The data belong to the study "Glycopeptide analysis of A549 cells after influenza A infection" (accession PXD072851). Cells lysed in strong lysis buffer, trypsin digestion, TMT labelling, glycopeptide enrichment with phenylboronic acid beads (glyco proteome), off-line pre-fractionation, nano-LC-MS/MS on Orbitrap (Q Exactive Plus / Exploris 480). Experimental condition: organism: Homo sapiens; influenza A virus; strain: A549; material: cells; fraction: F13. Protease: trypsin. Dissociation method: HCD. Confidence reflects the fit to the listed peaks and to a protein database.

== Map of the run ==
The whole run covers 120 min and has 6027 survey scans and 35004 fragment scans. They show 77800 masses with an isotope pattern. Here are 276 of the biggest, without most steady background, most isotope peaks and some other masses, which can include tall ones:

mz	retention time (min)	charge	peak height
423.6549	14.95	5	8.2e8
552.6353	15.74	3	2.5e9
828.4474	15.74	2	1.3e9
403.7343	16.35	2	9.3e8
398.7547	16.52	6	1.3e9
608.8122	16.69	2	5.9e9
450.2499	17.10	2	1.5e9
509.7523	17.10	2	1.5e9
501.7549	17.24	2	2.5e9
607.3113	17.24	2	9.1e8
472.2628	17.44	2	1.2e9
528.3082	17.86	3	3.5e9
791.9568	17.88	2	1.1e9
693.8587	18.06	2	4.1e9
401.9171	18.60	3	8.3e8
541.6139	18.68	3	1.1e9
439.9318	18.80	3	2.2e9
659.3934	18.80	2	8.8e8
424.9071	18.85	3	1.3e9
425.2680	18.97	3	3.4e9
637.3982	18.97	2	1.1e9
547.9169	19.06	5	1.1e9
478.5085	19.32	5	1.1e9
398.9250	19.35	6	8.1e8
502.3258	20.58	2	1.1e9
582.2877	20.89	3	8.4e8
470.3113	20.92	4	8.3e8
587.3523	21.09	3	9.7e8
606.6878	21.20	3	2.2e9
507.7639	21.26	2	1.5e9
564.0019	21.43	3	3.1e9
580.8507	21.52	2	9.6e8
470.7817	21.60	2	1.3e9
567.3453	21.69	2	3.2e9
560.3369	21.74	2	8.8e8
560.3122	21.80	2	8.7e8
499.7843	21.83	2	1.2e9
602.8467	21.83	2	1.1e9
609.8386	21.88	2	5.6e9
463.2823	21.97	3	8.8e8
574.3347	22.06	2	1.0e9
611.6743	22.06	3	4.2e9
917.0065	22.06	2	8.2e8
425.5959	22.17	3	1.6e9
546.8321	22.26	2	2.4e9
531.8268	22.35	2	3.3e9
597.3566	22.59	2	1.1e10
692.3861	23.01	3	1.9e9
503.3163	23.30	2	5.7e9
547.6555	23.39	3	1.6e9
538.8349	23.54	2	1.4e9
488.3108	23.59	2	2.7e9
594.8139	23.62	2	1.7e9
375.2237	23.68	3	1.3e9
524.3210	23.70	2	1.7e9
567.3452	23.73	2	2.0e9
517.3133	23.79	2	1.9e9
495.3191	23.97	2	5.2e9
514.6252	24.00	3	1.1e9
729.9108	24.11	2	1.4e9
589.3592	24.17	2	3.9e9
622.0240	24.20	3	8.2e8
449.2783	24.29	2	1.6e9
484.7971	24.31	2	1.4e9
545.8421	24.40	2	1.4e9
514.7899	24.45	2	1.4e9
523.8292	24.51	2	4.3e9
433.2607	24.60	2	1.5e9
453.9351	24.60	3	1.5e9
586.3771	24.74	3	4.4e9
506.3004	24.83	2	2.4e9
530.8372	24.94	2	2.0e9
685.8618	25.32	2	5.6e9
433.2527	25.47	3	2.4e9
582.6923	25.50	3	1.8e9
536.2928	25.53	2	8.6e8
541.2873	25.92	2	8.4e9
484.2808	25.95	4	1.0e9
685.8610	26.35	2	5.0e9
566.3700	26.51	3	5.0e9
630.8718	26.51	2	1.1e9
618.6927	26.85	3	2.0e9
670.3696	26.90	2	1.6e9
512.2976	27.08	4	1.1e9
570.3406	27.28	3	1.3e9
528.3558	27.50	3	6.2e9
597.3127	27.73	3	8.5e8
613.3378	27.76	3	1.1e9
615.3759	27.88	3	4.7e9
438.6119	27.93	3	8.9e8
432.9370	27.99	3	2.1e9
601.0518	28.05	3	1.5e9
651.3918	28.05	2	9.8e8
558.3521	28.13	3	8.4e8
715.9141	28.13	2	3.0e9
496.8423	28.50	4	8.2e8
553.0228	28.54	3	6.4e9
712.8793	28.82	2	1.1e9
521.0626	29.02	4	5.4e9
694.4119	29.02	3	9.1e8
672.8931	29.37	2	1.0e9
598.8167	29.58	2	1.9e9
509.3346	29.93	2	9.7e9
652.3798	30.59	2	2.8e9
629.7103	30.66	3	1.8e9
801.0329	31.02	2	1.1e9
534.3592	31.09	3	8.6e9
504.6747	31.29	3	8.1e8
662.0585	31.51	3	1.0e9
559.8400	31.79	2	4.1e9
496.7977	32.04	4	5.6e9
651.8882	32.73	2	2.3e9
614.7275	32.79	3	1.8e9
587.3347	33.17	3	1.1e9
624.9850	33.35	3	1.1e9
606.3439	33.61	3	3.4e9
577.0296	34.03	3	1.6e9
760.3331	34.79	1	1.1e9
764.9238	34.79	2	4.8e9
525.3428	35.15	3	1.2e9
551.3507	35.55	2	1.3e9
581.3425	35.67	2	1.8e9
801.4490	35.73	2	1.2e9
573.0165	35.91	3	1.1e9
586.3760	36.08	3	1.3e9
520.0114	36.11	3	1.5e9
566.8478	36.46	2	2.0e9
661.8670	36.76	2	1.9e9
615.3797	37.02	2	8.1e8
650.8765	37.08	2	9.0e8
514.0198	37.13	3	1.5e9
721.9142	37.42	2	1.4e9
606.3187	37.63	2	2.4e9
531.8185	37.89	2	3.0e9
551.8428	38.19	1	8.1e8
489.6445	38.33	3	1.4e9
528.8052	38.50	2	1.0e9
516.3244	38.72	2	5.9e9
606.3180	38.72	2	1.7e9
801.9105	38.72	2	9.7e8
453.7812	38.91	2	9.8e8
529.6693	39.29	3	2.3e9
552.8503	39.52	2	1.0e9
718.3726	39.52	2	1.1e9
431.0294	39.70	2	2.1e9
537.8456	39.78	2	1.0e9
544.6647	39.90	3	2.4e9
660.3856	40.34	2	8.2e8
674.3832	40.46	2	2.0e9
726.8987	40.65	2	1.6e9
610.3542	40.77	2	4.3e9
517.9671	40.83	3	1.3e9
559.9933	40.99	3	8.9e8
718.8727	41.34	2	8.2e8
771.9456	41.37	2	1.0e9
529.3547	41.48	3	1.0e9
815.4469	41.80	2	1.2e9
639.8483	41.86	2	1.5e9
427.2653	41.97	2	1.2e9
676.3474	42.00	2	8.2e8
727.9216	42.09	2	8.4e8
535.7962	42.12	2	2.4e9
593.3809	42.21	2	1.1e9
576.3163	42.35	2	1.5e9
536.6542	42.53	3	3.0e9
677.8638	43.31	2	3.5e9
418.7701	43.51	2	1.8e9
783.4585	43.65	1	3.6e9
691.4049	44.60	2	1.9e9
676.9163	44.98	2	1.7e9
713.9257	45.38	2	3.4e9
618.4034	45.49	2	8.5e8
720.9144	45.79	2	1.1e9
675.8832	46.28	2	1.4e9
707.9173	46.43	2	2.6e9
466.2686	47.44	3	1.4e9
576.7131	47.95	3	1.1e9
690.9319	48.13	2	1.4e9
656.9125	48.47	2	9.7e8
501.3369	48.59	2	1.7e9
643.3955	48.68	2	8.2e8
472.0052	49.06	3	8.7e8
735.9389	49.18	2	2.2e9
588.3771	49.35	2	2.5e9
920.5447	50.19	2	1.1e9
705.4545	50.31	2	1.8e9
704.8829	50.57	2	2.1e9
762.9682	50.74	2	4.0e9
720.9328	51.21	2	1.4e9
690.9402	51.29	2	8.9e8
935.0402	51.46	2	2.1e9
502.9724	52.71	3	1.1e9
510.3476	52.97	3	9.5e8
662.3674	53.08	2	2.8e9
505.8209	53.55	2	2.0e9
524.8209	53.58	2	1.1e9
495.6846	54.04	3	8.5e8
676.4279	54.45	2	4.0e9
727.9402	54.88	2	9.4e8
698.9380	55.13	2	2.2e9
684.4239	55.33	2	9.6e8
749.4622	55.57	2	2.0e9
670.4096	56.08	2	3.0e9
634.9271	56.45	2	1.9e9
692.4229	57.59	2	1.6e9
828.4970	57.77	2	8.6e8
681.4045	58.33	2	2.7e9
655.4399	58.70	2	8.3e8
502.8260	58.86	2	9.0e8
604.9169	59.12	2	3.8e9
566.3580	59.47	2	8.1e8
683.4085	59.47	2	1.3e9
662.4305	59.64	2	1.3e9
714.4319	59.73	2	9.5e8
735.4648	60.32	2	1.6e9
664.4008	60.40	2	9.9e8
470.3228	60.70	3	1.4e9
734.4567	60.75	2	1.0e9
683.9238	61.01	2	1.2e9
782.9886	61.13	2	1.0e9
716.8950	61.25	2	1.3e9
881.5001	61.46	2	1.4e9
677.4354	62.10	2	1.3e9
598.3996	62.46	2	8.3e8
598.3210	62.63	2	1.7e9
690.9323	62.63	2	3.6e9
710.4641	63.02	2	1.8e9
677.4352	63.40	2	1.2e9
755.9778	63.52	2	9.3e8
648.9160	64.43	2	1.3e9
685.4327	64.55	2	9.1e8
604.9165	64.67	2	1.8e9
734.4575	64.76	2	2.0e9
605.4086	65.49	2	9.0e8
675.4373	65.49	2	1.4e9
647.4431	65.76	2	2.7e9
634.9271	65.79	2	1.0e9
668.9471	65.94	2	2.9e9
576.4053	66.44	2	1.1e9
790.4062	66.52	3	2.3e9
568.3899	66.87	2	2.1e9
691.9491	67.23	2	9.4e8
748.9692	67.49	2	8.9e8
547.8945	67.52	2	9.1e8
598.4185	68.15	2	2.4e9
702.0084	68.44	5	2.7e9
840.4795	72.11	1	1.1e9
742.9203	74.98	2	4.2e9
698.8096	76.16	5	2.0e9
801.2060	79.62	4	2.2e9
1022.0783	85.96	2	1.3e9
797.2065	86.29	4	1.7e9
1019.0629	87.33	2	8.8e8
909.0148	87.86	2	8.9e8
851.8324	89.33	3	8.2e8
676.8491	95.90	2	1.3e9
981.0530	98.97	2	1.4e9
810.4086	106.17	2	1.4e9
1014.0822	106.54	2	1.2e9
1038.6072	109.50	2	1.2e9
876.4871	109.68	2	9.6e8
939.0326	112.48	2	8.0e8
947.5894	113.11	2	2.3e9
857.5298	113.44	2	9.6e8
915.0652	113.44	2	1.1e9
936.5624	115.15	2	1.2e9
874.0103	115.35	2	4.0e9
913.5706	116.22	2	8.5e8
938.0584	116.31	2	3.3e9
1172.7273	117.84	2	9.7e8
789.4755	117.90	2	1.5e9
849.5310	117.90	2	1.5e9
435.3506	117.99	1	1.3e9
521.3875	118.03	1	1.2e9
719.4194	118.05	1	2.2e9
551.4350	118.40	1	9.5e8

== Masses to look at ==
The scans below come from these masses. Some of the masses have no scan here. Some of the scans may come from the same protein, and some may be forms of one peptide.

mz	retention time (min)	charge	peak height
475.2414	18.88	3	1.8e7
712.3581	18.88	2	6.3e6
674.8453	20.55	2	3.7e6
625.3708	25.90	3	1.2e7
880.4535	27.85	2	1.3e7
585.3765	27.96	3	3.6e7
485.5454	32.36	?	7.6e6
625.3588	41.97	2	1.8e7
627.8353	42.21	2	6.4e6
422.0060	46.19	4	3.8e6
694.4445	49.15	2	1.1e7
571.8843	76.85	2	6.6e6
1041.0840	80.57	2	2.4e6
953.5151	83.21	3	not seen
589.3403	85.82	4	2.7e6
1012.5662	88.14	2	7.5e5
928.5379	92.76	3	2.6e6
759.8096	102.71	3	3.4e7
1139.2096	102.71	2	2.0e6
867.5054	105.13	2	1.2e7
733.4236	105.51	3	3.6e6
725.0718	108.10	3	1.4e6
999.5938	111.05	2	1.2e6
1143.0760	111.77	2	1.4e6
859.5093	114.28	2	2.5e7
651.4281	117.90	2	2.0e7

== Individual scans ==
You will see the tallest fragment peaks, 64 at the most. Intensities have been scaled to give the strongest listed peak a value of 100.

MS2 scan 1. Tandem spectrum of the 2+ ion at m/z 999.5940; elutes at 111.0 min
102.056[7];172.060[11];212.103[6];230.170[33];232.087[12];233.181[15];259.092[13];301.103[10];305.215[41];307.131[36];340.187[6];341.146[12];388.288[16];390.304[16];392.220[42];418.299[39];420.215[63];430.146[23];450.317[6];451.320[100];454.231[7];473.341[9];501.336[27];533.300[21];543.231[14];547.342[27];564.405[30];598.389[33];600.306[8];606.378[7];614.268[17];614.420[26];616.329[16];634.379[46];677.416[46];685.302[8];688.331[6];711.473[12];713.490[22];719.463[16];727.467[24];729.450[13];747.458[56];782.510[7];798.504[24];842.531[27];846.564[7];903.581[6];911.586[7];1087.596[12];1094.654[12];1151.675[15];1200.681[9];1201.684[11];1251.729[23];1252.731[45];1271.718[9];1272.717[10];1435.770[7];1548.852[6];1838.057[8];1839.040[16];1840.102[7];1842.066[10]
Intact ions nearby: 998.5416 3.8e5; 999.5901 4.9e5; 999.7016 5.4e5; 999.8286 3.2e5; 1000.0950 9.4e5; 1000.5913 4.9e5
Peptide call: (tmtpro)-LESLPNEIAYLK(tmtpro)
Assignment confidence: confident
Protein: Leucine-rich repeat protein SHOC-2 (SHOC2, Q9UQ13)
Fragment assignments: 451.320 y1, 747.458 b4, 634.379 b3, 305.215 intact tag, 418.299 b1, 564.405 y2, 547.342 b2, 798.504 y4, 727.467 y3, 1251.729 y8, 719.463 a4, 390.304 a1, 729.450 b4-H2O, 341.146 internal-PNE, 1087.596 b7, 1201.684 b8 isotope, 1272.717 b9 isotope, 1200.681 b8, 1271.718 b9, 102.056 imm(E), 454.231 internal-LPNE, 606.378 a3, 911.586 y5, 688.331 internal-PNEIAY

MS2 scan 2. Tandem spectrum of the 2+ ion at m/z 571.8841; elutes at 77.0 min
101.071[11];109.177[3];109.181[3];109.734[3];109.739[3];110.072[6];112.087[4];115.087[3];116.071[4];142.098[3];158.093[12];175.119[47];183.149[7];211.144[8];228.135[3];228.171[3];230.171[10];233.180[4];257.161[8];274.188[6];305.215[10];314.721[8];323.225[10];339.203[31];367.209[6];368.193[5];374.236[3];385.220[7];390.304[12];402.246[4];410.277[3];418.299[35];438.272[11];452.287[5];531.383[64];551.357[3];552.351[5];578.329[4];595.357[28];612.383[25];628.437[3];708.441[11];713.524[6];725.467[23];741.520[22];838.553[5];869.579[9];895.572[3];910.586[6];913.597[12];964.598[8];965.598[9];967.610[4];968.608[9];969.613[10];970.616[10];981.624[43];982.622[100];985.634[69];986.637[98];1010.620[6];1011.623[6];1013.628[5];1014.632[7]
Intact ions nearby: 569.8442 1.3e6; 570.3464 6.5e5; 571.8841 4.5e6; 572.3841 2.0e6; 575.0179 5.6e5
Peptide call: (tmtpro)-ILPLQVR
Assignment confidence: probable
Alternative assignments: (tmtpro)-LLPLQVR - unlikely
The sequence fits with Ile and with Leu.
Protein: NBAS subunit of NRZ tethering complex (NBAS, A2RRP1) (or a close relative)
Fragment assignments for the leading candidate: 531.383 b2, 175.119 y1, 418.299 b1, 339.203 internal-PLQ, 595.357 y5-NH3, 612.383 y5, 725.467 y6, 741.520 b4, 390.304 a1, 158.093 y1-NH3, 438.272 internal-PLQV, 101.071 imm(Q), 708.441 y6-NH3, 305.215 intact tag, 869.579 b5, 257.161 y2-NH3, 385.220 y3-NH3, 713.524 a4, 274.188 y2, 452.287 internal-LPLQ, 402.246 y3, 112.087 imm(R-NH3), 628.437 b3

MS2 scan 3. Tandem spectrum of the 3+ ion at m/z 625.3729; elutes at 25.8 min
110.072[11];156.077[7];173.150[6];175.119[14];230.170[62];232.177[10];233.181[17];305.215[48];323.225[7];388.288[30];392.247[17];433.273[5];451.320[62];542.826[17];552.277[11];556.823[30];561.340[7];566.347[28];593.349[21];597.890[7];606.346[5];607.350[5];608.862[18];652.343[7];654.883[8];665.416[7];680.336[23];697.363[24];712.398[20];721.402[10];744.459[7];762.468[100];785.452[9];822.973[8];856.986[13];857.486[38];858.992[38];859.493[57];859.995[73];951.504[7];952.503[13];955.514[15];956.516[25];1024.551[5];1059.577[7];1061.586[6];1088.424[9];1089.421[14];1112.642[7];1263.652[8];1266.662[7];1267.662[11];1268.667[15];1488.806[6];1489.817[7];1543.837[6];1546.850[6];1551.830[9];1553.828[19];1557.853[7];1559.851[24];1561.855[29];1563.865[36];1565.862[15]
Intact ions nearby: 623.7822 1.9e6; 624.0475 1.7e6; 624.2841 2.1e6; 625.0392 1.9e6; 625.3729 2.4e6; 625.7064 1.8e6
Peptide call: (tmtpro)-SC(cam)QK(tmtpro)PVDK(tmtpro)
Assignment confidence: confident
Protein: Protein ARV1 (ARV1, Q9H2C2)
Fragment assignments: 762.468 y4, 451.320 y1, 305.215 intact tag, 556.823 b4 2+, 566.347 y2, 680.336 b3, 712.398 b7 2+, 392.247 b1, 552.277 b2, 721.402 internal-C(cam)QK(tmtpro), 654.883 b6 2+, 652.343 a3, 665.416 y3, 1112.642 b4, 744.459 y4-H2O, 597.890 y5 2+

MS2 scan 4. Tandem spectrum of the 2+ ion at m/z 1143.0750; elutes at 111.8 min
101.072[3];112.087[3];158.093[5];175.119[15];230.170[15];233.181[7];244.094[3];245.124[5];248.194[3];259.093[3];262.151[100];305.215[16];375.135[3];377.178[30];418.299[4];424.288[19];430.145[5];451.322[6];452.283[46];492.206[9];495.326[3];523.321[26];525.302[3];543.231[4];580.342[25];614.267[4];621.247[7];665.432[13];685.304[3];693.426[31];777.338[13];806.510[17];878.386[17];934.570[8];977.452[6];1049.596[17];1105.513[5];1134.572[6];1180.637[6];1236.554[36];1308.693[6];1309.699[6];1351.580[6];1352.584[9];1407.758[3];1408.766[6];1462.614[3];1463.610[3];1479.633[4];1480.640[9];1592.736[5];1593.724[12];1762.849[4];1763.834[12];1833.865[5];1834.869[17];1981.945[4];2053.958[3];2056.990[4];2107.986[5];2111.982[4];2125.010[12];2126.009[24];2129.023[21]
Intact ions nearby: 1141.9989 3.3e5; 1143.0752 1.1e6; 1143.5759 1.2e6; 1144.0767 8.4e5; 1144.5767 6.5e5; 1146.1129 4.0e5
Peptide call: (tmtpro)-FAGLLQDMQVTGVEDDSR
Assignment confidence: confident
Protein: Protein CLEC16A (CLEC16A, Q2KHT3)
Fragment assignments: 262.151 y2, 452.283 b1, 1236.554 y11, 693.426 b4, 377.178 y3, 523.321 b2, 580.342 b3, 424.288 a1, 1049.596 b7, 806.510 b5, 878.386 y8, 305.215 intact tag, 175.119 y1, 777.338 y7, 665.432 a4, 492.206 y4, 934.570 b6, 621.247 y5, 1309.699 b9 isotope, 1308.693 b9, 977.452 y9, 1351.580 y12, 1180.637 b8, 1592.736 y14, 1105.513 y10, 158.093 y1-NH3, 245.124 y2-NH3, 1833.865 y17, 1479.633 y13, 112.087 imm(R-NH3), 1463.610 y13-NH3 isotope, 244.094 internal-QD, 1462.614 y13-NH3, 495.326 a2, 375.135 internal-QDM, 101.072 imm(Q), 1407.758 b10

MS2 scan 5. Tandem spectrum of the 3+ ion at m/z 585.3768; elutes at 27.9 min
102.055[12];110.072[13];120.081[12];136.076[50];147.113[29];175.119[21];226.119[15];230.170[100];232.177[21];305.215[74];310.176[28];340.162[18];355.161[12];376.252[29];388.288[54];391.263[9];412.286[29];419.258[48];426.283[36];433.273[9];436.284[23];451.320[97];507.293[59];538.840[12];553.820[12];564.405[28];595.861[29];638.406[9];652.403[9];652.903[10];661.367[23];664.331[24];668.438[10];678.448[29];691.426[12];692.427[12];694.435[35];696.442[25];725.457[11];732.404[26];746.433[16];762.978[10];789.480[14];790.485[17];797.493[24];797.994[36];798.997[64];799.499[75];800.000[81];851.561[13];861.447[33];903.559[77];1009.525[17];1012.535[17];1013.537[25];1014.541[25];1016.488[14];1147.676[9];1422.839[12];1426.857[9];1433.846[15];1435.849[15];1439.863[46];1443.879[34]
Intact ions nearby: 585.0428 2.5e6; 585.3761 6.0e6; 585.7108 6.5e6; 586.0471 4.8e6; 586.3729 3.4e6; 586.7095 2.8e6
Peptide call: (tmtpro)-NK(tmtpro)PQNIK(tmtpro)
Assignment confidence: confident
Protein: Pro-neuregulin-1, membrane-bound isoform (NRG1, Q02297)
Fragment assignments: 451.320 y1, 903.559 y5, 305.215 intact tag, 419.258 b1, 426.283 b2 2+, 595.861 b5 2+, 678.448 y3, 564.405 y2, 340.162 internal-PQN, 789.480 y4-NH3, 851.561 b2, 538.840 b4 2+, 668.438 y6 2+, 652.903 b6 2+ isotope, 652.403 b6 2+, 391.263 a1

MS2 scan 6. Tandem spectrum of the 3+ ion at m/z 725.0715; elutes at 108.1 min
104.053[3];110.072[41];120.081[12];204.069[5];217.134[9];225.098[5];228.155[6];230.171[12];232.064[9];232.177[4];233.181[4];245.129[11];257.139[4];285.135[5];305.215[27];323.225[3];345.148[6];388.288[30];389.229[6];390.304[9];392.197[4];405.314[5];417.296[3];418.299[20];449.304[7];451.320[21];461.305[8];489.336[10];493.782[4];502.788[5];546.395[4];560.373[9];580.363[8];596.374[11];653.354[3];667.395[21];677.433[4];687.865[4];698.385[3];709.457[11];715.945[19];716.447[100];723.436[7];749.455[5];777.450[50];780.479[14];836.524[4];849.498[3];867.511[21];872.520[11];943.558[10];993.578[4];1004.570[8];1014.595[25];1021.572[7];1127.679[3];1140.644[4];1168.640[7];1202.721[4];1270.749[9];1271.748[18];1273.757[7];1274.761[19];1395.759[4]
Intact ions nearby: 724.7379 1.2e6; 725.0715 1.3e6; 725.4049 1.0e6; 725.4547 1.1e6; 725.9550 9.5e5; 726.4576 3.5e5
Peptide call: unknown

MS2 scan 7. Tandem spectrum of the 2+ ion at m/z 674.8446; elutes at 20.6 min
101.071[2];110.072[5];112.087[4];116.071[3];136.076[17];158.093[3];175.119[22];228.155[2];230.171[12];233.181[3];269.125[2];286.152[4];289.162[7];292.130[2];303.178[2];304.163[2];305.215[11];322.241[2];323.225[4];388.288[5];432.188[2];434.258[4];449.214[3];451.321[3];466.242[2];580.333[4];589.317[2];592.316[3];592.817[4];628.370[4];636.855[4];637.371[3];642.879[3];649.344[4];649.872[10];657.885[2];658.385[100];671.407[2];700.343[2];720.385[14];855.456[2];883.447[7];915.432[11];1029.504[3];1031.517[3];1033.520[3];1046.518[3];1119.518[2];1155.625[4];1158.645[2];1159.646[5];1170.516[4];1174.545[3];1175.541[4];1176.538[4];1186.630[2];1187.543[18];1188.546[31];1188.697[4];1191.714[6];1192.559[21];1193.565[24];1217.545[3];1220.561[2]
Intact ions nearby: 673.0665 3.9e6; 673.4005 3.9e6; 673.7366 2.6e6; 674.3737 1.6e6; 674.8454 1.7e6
Peptide call: (tmtpro)-ESQAYYQR
Assignment confidence: confident
Protein: Major prion protein (PRNP, P04156)
Fragment assignments: 175.119 y1, 136.076 imm(Y), 720.385 b4, 915.432 y7, 305.215 intact tag, 883.447 b5, 649.344 b3, 286.152 y2-NH3, 434.258 b1, 112.087 imm(R-NH3), 158.093 y1-NH3, 449.214 y3-NH3, 1046.518 b6, 700.343 y5, 855.456 a5, 303.178 y2, 101.071 imm(Q), 466.242 y3

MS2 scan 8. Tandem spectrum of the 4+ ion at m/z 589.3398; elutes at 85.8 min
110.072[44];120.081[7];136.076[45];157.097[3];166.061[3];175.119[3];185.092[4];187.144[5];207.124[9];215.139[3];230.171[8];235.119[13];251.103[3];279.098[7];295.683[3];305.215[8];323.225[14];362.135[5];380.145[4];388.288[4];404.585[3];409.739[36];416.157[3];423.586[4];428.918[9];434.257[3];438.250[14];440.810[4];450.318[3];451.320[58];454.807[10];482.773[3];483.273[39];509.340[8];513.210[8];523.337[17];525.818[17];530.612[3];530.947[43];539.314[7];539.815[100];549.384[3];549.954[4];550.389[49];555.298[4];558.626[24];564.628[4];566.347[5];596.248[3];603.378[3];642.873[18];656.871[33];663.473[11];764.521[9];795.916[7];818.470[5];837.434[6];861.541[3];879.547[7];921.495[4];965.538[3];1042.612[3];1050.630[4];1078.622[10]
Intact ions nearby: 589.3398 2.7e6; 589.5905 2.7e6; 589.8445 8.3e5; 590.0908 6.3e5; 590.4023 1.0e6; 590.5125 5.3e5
Peptide call: (tmtpro)-ERIDFLPHYDTLVK(tmtpro)
Assignment confidence: confident
Protein: Structural maintenance of chromosomes flexible hinge domain-containing protein 1 (SMCHD1, A6NHR9)
Fragment assignments: 539.815 b6 2+, 451.320 y1, 550.389 y2, 136.076 imm(Y), 110.072 imm(H), 530.947 b10 3+, 483.273 b5 2+, 409.739 b4 2+, 656.871 b8 2+, 438.250 b8 3+, 235.119 internal-PH, 663.473 y3, 1078.622 b6, 764.521 y4, 207.124 internal-PH-CO, 513.210 internal-PHYD, 305.215 intact tag, 279.098 internal-YD, 795.916 b10 2+, 120.081 imm(F), 879.547 y5, 837.434 b11-H2O 2+, 187.144 internal-TL-CO, 362.135 internal-YDT-H2O, 818.470 b4, 564.628 b11 3+, 1050.630 a6, 380.145 internal-YDT, 965.538 b5, 295.683 b2 2+, 1042.612 y6, 434.257 b1, 251.103 internal-YD-CO, 416.157 internal-HYD, 215.139 internal-TL, 861.541 y5-H2O

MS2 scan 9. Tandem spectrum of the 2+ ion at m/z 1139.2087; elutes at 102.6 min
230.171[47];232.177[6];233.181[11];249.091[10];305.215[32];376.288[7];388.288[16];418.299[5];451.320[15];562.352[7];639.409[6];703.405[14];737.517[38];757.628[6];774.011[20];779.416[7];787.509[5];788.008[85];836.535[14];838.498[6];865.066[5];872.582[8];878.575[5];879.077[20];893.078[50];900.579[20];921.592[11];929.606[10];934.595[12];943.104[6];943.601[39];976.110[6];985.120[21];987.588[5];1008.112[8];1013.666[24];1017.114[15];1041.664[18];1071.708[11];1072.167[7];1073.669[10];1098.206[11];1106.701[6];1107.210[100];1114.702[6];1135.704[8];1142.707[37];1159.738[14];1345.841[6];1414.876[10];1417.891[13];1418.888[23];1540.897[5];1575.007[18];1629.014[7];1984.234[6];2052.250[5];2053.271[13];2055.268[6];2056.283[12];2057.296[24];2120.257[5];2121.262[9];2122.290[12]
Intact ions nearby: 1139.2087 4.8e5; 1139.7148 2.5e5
Peptide call: (tmtpro)-K(tmtpro)YLEK(tmtpro)PITM(ox)LL
Assignment confidence: confident
Protein: Dihydrolipoyllysine-residue acetyltransferase component of pyruvate dehydrogenase complex, mitochondrial (DLAT, P10515)
Fragment assignments: 1107.210 precursor-CH4SO 2+, 788.008 b5 2+, 893.078 b7 2+, 943.601 b8 2+, 737.517 b1, 1142.707 b4, 305.215 intact tag, 1013.666 b3, 900.579 b2, 1575.007 b5, 1017.114 b9 2+, 836.535 b6 2+, 703.405 y6, 934.595 b8-H2O 2+, 1071.708 y7-CH4SO, 1073.669 b10 2+, 1008.112 b9-H2O 2+, 1135.704 y7, 872.582 a2, 639.409 y6-CH4SO, 838.498 internal-YLEK(tmtpro), 1540.897 y10

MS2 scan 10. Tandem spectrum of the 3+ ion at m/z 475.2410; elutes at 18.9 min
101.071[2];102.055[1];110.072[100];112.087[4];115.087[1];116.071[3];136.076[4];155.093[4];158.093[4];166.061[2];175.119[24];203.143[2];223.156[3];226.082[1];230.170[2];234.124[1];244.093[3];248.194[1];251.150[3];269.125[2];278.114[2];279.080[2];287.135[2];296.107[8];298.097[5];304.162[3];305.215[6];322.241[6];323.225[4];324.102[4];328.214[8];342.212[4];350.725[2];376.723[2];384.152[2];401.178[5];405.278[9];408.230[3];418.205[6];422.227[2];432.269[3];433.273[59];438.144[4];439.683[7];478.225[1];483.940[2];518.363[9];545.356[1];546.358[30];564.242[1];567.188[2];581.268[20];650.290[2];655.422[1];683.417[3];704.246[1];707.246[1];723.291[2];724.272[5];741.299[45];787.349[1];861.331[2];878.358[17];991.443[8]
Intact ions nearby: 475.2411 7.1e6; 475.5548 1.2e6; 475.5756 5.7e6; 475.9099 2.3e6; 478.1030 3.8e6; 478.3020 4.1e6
Peptide call: (tmtpro)-QLHC(cam)YNER
Assignment confidence: confident
Protein: NBAS subunit of NRZ tethering complex (NBAS, A2RRP1)
Fragment assignments: 110.072 imm(H), 433.273 b1, 741.299 y5, 546.358 b2, 175.119 y1, 581.268 y4, 878.358 y6, 518.363 a2, 405.278 a1, 991.443 y7, 296.107 internal-C(cam)Y-CO, 439.683 y6 2+, 305.215 intact tag, 418.205 y3, 401.178 y3-NH3, 724.272 y5-NH3, 298.097 internal-HC(cam), 342.212 b3 2+, 158.093 y1-NH3, 136.076 imm(Y), 112.087 imm(R-NH3), 438.144 internal-C(cam)YN, 324.102 internal-C(cam)Y, 304.162 y2, 251.150 internal-LH, 683.417 b3, 223.156 internal-LH-CO, 244.093 internal-NE, 101.071 imm(Q), 422.227 b4 2+, 287.135 y2-NH3, 861.331 y6-NH3, 567.188 internal-C(cam)YNE, 278.114 internal-YN, 723.291 y5-H2O, 655.422 a3, 102.055 imm(E), 564.242 y4-NH3, 226.082 internal-NE-H2O

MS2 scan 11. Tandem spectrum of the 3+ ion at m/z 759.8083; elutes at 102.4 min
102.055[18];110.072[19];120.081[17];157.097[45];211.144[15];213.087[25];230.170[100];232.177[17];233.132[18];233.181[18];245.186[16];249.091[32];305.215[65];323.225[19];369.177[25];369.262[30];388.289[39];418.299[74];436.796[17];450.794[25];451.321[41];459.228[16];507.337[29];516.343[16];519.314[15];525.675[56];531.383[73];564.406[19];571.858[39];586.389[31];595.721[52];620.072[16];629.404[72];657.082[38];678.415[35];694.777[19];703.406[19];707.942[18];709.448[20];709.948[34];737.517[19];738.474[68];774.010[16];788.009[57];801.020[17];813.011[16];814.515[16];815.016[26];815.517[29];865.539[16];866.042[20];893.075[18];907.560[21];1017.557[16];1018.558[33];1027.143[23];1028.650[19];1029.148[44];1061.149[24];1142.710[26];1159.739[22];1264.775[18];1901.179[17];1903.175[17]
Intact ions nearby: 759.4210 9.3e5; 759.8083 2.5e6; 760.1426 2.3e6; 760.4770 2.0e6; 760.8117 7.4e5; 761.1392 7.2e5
The same neutral mass as scan 9, at another charge and at about the same time. Recurring here: scan 9's b1, b4, b5 2+, b7 2+ and y6.
Peptide call: (tmtpro)-K(tmtpro)YLEK(tmtpro)PITM(ox)LL
Assignment confidence: confident
Protein: Dihydrolipoyllysine-residue acetyltransferase component of pyruvate dehydrogenase complex, mitochondrial (DLAT, P10515)
Fragment assignments: 738.474 precursor-CH4SO 3+, 305.215 intact tag, 788.009 b5 2+, 571.858 b4 2+, 369.262 b1 2+, 507.337 b3 2+, 1142.710 b4, 450.794 b2 2+, 737.517 b1, 703.406 y6, 102.055 imm(E), 893.075 b7 2+, 245.186 y2

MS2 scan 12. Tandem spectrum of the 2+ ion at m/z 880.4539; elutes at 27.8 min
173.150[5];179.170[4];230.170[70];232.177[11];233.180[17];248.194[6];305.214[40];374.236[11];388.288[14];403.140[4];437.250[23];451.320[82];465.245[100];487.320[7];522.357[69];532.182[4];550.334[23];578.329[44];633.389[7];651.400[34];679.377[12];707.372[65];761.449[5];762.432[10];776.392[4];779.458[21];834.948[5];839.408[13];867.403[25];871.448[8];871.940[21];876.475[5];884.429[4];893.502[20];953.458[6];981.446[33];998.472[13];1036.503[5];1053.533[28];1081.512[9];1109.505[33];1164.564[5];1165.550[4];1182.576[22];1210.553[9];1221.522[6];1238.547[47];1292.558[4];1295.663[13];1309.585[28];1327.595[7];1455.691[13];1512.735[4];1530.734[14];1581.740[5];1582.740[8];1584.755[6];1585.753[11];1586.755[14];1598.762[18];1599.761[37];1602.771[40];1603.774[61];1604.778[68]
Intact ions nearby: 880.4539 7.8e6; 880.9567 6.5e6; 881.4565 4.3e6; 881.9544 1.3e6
Peptide call: (tmtpro)-C(cam)IEC(cam)NQEAK(tmtpro)
Assignment confidence: confident
Protein: Protein ARV1 (ARV1, Q9H2C2)
Fragment assignments: 465.245 b1, 451.320 y1, 522.357 y2, 707.372 b3, 1238.547 b7, 578.329 b2, 305.214 intact tag, 651.400 y3, 1109.505 b6, 981.446 b5, 1309.585 b8, 1053.533 y6, 867.403 b4, 437.250 a1, 550.334 a2, 1182.576 y7, 779.458 y4, 871.940 precursor-NH3 2+, 893.502 y5, 839.408 a4, 1295.663 y8, 679.377 a3, 762.432 y4-NH3, 1081.512 a6, 1210.553 a7, 871.448 precursor-H2O 2+, 633.389 y3-H2O, 1221.522 b7-NH3, 953.458 a5, 1036.503 y6-NH3, 1164.564 y7-H2O, 761.449 y4-H2O, 876.475 y5-NH3, 532.182 internal-EC(cam)NQ, 403.140 internal-C(cam)NQ, 1165.550 y7-NH3, 1292.558 b8-NH3

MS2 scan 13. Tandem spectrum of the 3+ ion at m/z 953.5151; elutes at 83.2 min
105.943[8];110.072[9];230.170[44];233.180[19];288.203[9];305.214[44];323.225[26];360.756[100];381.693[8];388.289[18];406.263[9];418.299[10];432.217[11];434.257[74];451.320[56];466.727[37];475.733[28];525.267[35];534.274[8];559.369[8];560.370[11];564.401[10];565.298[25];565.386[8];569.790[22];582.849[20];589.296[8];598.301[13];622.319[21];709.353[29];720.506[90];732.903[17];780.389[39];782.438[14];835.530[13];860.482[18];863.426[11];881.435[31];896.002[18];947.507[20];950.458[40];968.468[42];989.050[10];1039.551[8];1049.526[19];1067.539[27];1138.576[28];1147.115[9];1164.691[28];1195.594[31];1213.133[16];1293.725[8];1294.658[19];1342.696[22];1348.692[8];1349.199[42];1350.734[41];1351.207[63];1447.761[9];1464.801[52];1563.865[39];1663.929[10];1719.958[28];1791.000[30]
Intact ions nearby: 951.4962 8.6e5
Peptide call: (tmtpro)-EMGSATSVAGVVNGESLEDIRK(tmtpro) selected as M+1
Assignment confidence: confident
Protein: Protein HIRA (HIRA, P54198)
Fragment assignments: 360.756 y3 2+, 720.506 y3, 434.257 b1, 451.320 y1, 1464.801 y10, 305.214 intact tag, 968.468 b7, 950.458 b7-H2O, 1563.865 y11, 780.389 b5, 1195.594 b10, 881.435 b6, 1791.000 y14, 709.353 b4, 1719.958 y13, 1138.576 b9, 1164.691 y7, 1067.539 b8, 565.298 b2, 622.319 b3, 582.849 y7 2+, 947.507 precursor-NH3 3+, 1049.526 b8-H2O, 1294.658 b11, 860.482 y13 2+, 896.002 y14 2+, 732.903 y10 2+, 782.438 y11 2+, 835.530 y4, 863.426 b6-H2O, 989.050 y16 2+, 1147.115 y20 2+, 406.263 a1, 1447.761 y10-NH3, 1293.725 y8

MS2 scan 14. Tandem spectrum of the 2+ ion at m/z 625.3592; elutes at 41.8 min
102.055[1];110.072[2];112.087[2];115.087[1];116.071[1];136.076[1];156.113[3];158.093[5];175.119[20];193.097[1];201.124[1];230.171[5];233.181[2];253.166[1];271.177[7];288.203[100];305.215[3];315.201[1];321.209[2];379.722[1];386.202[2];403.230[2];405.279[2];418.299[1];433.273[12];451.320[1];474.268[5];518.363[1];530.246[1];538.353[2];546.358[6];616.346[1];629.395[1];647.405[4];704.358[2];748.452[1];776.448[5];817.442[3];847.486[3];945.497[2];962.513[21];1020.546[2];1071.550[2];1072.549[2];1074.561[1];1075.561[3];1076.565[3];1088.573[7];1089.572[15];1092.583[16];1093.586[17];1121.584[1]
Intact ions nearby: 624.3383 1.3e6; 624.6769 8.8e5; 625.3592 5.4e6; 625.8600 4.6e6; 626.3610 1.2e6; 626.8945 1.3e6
Peptide call: (tmtpro)-QLTEADLR
Assignment confidence: confident
Protein: MAGUK p55 subfamily member 2 (MPP2, Q14168)
Fragment assignments: 288.203 y2, 962.513 b6, 175.119 y1, 433.273 b1, 271.177 y2-NH3, 546.358 b2, 776.448 b4, 474.268 y4, 158.093 y1-NH3, 647.405 b3, 305.215 intact tag, 817.442 y7, 847.486 b5, 405.279 a1, 112.087 imm(R-NH3), 704.358 y6, 386.202 y3-NH3, 403.230 y3, 102.055 imm(E), 629.395 b3-H2O, 518.363 a2, 748.452 a4

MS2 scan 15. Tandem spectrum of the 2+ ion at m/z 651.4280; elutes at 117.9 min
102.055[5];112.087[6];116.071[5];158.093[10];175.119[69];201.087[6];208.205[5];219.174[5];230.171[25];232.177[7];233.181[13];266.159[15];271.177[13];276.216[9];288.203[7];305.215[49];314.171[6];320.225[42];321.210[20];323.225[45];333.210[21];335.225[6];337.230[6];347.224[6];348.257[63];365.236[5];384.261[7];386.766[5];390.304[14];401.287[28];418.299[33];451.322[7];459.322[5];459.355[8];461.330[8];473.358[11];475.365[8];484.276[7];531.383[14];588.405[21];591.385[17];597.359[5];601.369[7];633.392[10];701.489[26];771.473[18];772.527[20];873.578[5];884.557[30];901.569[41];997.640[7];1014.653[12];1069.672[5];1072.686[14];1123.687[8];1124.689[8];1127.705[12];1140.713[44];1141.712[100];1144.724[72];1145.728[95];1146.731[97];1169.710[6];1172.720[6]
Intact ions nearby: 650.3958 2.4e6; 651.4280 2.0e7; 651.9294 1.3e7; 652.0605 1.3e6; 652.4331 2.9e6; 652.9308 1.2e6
Peptide call: (tmtpro)-LLGLAELLR
Assignment confidence: confident
Protein: NBAS subunit of NRZ tethering complex (NBAS, A2RRP1)
Fragment assignments: 175.119 y1, 305.215 intact tag, 901.569 b6, 418.299 b1, 884.557 y8, 401.287 y3, 701.489 b4, 588.405 b3, 772.527 b5, 771.473 y7, 531.383 b2, 390.304 a1, 271.177 y2-NH3, 1014.653 b7, 158.093 y1-NH3, 384.261 y3-NH3, 288.203 y2, 601.369 y5, 314.171 internal-LAE, 112.087 imm(R-NH3), 102.055 imm(E), 873.578 a6

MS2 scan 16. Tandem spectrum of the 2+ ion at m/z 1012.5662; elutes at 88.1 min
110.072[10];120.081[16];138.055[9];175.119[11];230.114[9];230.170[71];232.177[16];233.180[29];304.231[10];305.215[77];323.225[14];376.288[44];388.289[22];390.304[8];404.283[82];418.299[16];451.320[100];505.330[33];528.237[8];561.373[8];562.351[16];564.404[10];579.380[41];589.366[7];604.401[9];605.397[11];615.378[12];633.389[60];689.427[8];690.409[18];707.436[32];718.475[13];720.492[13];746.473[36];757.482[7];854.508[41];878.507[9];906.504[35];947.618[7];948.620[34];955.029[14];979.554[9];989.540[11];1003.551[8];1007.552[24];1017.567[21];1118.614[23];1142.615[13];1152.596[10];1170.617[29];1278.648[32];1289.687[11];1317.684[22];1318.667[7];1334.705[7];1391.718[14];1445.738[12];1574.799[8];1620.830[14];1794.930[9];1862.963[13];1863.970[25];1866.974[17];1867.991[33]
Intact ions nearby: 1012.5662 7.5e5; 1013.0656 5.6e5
Peptide call: (tmtpro)-VTQLC(cam)TYFQQK(tmtpro)
Assignment confidence: confident
Protein: INO80 complex subunit D (INO80D, Q53TQ3)
Fragment assignments: 451.320 y1, 404.283 b1, 305.215 intact tag, 633.389 b3, 376.288 a1, 579.380 y2, 854.508 y4, 746.473 b4, 906.504 b5, 505.330 b2, 1278.648 y7, 707.436 y3, 1170.617 b7, 1007.552 b6, 1118.614 y6, 1317.684 b8, 1017.567 y5, 690.409 y3-NH3, 120.081 imm(F), 562.351 y2-NH3, 1620.830 y10, 1142.615 a7, 718.475 a4, 615.378 b3-H2O, 1445.738 b9, 989.540 b6-H2O, 605.397 a3, 1289.687 a8, 1152.596 b7-H2O, 878.507 a5, 230.114 internal-TQ, 979.554 a6, 689.427 y3-H2O, 1003.551 precursor-H2O 2+

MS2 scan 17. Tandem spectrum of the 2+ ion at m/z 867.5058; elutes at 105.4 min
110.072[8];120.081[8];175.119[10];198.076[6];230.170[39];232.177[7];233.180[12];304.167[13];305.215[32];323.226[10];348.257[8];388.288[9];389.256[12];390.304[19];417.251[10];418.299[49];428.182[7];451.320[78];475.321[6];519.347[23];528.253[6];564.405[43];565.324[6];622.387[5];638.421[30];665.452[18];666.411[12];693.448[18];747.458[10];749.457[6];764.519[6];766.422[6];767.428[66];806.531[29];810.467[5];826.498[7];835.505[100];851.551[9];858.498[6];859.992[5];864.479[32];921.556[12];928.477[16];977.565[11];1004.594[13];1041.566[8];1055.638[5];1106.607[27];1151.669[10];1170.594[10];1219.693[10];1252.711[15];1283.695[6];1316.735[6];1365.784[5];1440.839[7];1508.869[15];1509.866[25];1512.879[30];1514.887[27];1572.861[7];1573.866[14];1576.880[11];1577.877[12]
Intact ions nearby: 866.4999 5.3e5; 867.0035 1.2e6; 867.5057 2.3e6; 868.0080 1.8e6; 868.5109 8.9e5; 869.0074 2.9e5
Peptide call: (tmtpro)-LTFM(ox)DLELK(tmtpro)
Assignment confidence: confident
Protein: Structural maintenance of chromosomes flexible hinge domain-containing protein 1 (SMCHD1, A6NHR9)
Fragment assignments: 835.505 precursor-CH4SO 2+, 451.320 y1, 418.299 b1, 564.405 y2, 305.215 intact tag, 864.479 b5-CH4SO, 638.421 a3, 806.531 y4, 1106.607 b7-CH4SO, 519.347 b2, 390.304 a1, 693.448 y3, 928.477 b5, 1252.711 y8-CH4SO, 1004.594 y6-CH4SO, 666.411 b3, 921.556 y5, 977.565 b6-CH4SO, 1219.693 b8-CH4SO, 1151.669 y7-CH4SO, 120.081 imm(F), 1041.566 b6, 749.457 b4-CH4SO, 858.498 precursor-H2O 2+, 1283.695 b8

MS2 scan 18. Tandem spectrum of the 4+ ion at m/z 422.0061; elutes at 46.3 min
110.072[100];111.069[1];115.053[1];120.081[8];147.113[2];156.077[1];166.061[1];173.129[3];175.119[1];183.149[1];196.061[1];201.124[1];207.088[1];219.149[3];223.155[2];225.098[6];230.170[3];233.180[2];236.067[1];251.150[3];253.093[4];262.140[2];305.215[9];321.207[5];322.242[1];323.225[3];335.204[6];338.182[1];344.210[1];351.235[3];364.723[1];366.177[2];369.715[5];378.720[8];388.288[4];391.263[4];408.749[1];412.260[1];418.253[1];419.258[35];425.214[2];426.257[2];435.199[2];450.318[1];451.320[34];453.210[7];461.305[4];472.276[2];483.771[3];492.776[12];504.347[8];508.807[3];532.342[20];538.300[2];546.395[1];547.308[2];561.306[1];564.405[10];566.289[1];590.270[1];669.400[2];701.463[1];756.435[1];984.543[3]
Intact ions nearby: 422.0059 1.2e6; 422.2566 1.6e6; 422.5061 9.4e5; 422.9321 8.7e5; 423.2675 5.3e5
Peptide call: (tmtpro)-NIHSLDHLK(tmtpro)
Assignment confidence: confident
Protein: Protein CLEC16A (CLEC16A, Q2KHT3)
Fragment assignments: 110.072 imm(H), 419.258 b1, 451.320 y1, 532.342 b2, 492.776 b6 2+, 564.405 y2, 305.215 intact tag, 504.347 a2, 378.720 b4 2+, 453.210 internal-HSLD, 335.204 b3 2+, 225.098 internal-HS, 369.715 b4-H2O 2+, 391.263 a1, 253.093 internal-DH, 984.543 b6, 508.807 y6 2+, 483.771 b6-H2O 2+, 351.235 y3 2+, 173.129 internal-SL-CO, 251.150 internal-IH, 669.400 b3, 366.177 internal-LDH, 223.155 internal-IH-CO, 426.257 b5-H2O 2+, 701.463 y3, 546.395 y2-H2O, 338.182 internal-IHS, 561.306 b7 2+, 201.124 internal-SL, 207.088 internal-HS-H2O, 756.435 b4, 408.749 y4 2+

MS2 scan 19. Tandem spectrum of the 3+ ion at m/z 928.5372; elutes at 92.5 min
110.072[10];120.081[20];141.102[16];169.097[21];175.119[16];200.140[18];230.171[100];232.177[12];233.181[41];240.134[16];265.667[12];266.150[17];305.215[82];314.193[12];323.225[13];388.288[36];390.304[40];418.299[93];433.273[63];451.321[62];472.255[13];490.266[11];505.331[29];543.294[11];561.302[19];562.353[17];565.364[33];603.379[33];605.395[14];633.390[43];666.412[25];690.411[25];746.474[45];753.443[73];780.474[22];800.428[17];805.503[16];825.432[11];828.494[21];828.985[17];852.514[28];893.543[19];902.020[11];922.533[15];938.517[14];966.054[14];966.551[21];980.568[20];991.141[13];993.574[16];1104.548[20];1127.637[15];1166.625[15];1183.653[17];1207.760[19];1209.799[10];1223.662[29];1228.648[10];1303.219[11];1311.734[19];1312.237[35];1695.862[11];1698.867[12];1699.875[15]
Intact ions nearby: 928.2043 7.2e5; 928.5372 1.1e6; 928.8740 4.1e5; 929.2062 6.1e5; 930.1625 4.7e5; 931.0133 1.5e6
Peptide call: (tmtpro)-ISGALFTNDK(tmtpro)FQVSTNK(tmtpro) selected as M+1
Assignment confidence: confident
Protein: Structural maintenance of chromosomes flexible hinge domain-containing protein 1 (SMCHD1, A6NHR9)
Fragment assignments: 418.299 b1, 305.215 intact tag, 753.443 y4, 451.321 y1, 746.474 b5, 633.390 b4, 390.304 a1, 565.364 y2, 1223.662 b9, 505.331 b2, 852.514 y5, 666.412 y3, 780.474 y8 2+, 966.551 b12 2+ isotope, 980.568 y6, 120.081 imm(F), 893.543 b6, 562.353 b3, 828.985 y9-H2O 2+, 922.533 precursor-NH3 3+, 1127.637 y7, 966.054 b12 2+, 605.395 a4, 902.020 b11 2+

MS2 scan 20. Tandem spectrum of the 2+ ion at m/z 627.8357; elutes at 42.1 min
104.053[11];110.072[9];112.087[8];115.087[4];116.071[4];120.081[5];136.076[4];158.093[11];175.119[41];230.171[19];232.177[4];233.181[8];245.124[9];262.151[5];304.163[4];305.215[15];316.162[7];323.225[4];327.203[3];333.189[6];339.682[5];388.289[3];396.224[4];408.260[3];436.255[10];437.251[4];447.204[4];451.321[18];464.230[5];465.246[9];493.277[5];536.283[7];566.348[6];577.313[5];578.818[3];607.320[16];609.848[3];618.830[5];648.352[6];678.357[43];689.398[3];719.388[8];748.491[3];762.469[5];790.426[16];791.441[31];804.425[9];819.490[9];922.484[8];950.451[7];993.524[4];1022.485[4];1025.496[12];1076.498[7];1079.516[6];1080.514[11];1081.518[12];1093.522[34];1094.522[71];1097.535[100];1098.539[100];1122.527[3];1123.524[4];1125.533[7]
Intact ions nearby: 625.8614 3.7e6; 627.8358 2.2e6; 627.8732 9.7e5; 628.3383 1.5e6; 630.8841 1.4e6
Peptide call: (tmtpro)-C(cam)AAALMASR
Assignment confidence: confident
Protein: Leucine-rich repeat-containing protein 41 (LRRC41, Q15345)
Fragment assignments: 678.357 b4, 175.119 y1, 791.441 b5, 607.320 b3, 790.426 y8, 305.215 intact tag, 158.093 y1-NH3, 104.053 imm(M), 465.246 b1, 245.124 y2-NH3, 719.388 y7, 112.087 imm(R-NH3), 922.484 b6, 536.283 b2, 316.162 y3-NH3, 333.189 y3, 648.352 y6, 618.830 precursor-H2O 2+, 464.230 y4, 577.313 y5, 262.151 y2, 437.251 a1, 993.524 b7, 447.204 y4-NH3, 327.203 internal-AAAL

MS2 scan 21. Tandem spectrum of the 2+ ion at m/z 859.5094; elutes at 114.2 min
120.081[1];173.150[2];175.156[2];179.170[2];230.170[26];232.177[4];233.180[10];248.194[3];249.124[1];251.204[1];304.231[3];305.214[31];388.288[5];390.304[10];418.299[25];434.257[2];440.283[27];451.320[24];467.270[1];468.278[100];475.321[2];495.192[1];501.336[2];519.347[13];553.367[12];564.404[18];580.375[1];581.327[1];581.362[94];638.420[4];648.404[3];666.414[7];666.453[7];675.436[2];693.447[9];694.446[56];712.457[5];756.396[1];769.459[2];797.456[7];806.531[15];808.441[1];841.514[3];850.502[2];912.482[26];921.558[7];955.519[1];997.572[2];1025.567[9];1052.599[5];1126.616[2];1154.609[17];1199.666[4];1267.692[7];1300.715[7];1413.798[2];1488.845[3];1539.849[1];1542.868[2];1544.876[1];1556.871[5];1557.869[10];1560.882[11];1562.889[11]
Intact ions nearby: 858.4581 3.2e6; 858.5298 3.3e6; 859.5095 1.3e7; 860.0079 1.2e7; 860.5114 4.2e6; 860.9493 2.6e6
Compared with scan 17, this peptide measures about 15.99 Da lighter. The peaks in common include scan 17's b1, b2, b3, y1, y2, y3, y4 and y5. Shifted by that mass: that scan's b5 to 912.482, b6 to 1025.567, b8 to 1267.692.
Peptide call: (tmtpro)-LTFMDLELK(tmtpro)
Assignment confidence: confident
Protein: Structural maintenance of chromosomes flexible hinge domain-containing protein 1 (SMCHD1, A6NHR9)
Fragment assignments: 305.214 intact tag, 912.482 b5, 418.299 b1, 451.320 y1, 564.404 y2, 1154.609 b7, 806.531 y4, 519.347 b2, 390.304 a1, 693.447 y3, 1025.567 b6, 666.414 b3, 797.456 b4, 921.558 y5, 1267.692 b8, 1300.715 y8, 1052.599 y6, 1199.666 y7, 638.420 a3, 648.404 b3-H2O, 850.502 precursor-H2O 2+, 769.459 a4, 1126.616 a7, 501.336 b2-H2O, 675.436 y3-H2O, 997.572 a6, 495.192 internal-TFMD, 120.081 imm(F)

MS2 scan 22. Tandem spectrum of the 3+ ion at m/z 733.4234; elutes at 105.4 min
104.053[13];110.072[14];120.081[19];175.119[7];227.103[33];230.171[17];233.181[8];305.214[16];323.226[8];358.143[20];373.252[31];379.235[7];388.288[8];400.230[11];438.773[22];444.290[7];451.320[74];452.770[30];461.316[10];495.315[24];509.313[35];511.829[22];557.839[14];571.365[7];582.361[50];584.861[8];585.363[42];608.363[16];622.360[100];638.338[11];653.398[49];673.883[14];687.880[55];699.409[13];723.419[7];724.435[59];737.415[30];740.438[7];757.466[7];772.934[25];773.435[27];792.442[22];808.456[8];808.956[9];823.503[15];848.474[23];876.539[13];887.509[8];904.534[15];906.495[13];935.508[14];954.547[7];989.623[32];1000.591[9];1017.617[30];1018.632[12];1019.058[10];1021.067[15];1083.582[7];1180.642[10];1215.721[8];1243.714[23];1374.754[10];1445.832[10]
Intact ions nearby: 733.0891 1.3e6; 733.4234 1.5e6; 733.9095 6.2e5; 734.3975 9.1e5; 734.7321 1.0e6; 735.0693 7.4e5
Peptide call: (tmtpro)-RPAQFLPEMVAAMK(tmtpro) selected as M+1
Assignment confidence: confident
Protein: Leucine-rich repeat-containing protein 41 (LRRC41, Q15345)
Fragment assignments: 622.360 b8 2+, 451.320 y1, 724.435 y4, 687.880 b9 2+, 582.361 y2, 653.398 y3, 509.313 b6 2+, 227.103 internal-PE, 989.623 a6, 737.415 b10 2+, 1017.617 b6, 452.770 b5 2+, 773.435 b11 2+ isotope, 772.934 b11 2+, 1243.714 b8, 358.143 internal-PEM, 120.081 imm(F), 305.214 intact tag, 904.534 b5, 823.503 y5, 557.839 b7 2+, 104.053 imm(M), 876.539 a5, 1180.642 y8, 461.316 b1, 1374.754 b9, 1000.591 b6-NH3, 808.956 b12 2+ isotope, 887.509 b5-NH3, 1215.721 a8, 808.456 b12 2+, 954.547 y6, 740.438 b4-NH3, 1083.582 y7, 757.466 b4, 379.235 b4 2+

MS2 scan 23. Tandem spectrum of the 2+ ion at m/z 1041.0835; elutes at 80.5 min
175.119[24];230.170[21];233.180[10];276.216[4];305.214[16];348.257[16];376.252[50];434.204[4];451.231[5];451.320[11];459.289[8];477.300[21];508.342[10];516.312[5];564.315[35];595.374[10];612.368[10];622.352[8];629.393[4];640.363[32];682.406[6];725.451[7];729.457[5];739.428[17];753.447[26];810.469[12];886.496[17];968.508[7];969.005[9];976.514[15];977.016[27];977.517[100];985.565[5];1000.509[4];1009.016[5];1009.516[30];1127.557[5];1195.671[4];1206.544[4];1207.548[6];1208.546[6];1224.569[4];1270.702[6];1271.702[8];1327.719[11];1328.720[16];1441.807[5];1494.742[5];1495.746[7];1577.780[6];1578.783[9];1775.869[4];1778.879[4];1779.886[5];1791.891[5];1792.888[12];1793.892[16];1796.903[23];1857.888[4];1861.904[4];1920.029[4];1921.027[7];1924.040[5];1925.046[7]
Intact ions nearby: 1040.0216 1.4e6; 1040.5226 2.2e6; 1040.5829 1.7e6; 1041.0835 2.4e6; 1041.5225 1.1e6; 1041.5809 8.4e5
Peptide call: (tmtpro)-ATYIGPSTVFGSSGK(tmtpro) selected as M+1
Assignment confidence: confident
Protein: Protein HIRA (HIRA, P54198)
Fragment assignments: 376.252 b1, 640.363 b3, 753.447 b4, 477.300 b2, 886.496 y6, 739.428 y5, 1328.720 y11 isotope, 305.214 intact tag, 348.257 a1, 810.469 b5, 1327.719 y11, 451.320 y1, 595.374 y3, 612.368 a3, 508.342 y2, 1271.702 y10 isotope, 459.289 b2-H2O, 622.352 b3-H2O, 725.451 a4, 682.406 y4, 1270.702 y10, 985.565 y7

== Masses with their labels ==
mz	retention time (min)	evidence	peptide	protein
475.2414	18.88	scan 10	(tmtpro)-QLHC(cam)YNER	NBAS
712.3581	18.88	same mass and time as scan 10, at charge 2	(tmtpro)-QLHC(cam)YNER	NBAS
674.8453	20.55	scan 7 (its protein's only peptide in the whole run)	(tmtpro)-ESQAYYQR	PRNP (rests on one peptide)
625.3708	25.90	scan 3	(tmtpro)-SC(cam)QK(tmtpro)PVDK(tmtpro)	ARV1
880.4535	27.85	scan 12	(tmtpro)-C(cam)IEC(cam)NQEAK(tmtpro)	ARV1
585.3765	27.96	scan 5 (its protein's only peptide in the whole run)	(tmtpro)-NK(tmtpro)PQNIK(tmtpro)	NRG1 (rests on one peptide)
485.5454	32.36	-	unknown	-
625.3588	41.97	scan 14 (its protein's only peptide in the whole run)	(tmtpro)-QLTEADLR	MPP2 (rests on one peptide)
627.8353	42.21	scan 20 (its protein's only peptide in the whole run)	(tmtpro)-C(cam)AAALMASR	LRRC41 (rests on one peptide)
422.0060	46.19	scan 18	(tmtpro)-NIHSLDHLK(tmtpro)	CLEC16A
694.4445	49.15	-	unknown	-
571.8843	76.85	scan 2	(tmtpro)-ILPLQVR	NBAS (or a close relative)
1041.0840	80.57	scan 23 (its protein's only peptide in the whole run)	(tmtpro)-ATYIGPSTVFGSSGK(tmtpro) selected as M+1	HIRA (rests on one peptide)
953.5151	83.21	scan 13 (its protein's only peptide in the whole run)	(tmtpro)-EMGSATSVAGVVNGESLEDIRK(tmtpro) selected as M+1	HIRA (rests on one peptide)
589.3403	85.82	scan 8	(tmtpro)-ERIDFLPHYDTLVK(tmtpro)	SMCHD1
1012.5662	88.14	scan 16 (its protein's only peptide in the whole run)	(tmtpro)-VTQLC(cam)TYFQQK(tmtpro)	INO80D (rests on one peptide)
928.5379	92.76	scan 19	(tmtpro)-ISGALFTNDK(tmtpro)FQVSTNK(tmtpro) selected as M+1	SMCHD1
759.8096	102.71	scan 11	(tmtpro)-K(tmtpro)YLEK(tmtpro)PITM(ox)LL	DLAT
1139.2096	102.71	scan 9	(tmtpro)-K(tmtpro)YLEK(tmtpro)PITM(ox)LL	DLAT
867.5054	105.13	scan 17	(tmtpro)-LTFM(ox)DLELK(tmtpro)	SMCHD1
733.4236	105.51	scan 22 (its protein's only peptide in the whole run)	(tmtpro)-RPAQFLPEMVAAMK(tmtpro) selected as M+1	LRRC41 (rests on one peptide)
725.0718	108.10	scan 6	unknown	-
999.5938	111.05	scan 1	(tmtpro)-LESLPNEIAYLK(tmtpro)	SHOC2
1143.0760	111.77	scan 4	(tmtpro)-FAGLLQDMQVTGVEDDSR	CLEC16A
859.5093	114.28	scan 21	(tmtpro)-LTFMDLELK(tmtpro)	SMCHD1
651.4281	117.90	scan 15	(tmtpro)-LLGLAELLR	NBAS

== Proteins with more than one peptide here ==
- Scans 2, 10 and 15: 3 peptides of NBAS subunit of NRZ tethering complex (NBAS, A2RRP1). These scans cover residues 1230-1236, 1262-1270 and 1631-1638 of its 2371 residues. 1 of the peptides could also come from a close relative.
- Scans 3 and 12: 2 peptides of Protein ARV1 (ARV1, Q9H2C2). These scans cover residues 34-42 and 60-67 of its 271 residues.
- Scans 4 and 18: 2 peptides of Protein CLEC16A (CLEC16A, Q2KHT3). These scans cover residues 19-27 and 751-768 of its 1053 residues.
- Scans 8, 17, 19 and 21: 3 peptides of Structural maintenance of chromosomes flexible hinge domain-containing protein 1 (SMCHD1, A6NHR9). These scans cover residues 113-126 and 509-534 of its 2005 residues.
- Scans 13 and 23: 2 peptides of Protein HIRA (HIRA, P54198). These scans cover residues 100-114 and 422-443 of its 1017 residues.
- Scans 20 and 22: 2 peptides of Leucine-rich repeat-containing protein 41 (LRRC41, Q15345). These scans cover residues 297-305 and 686-699 of its 812 residues.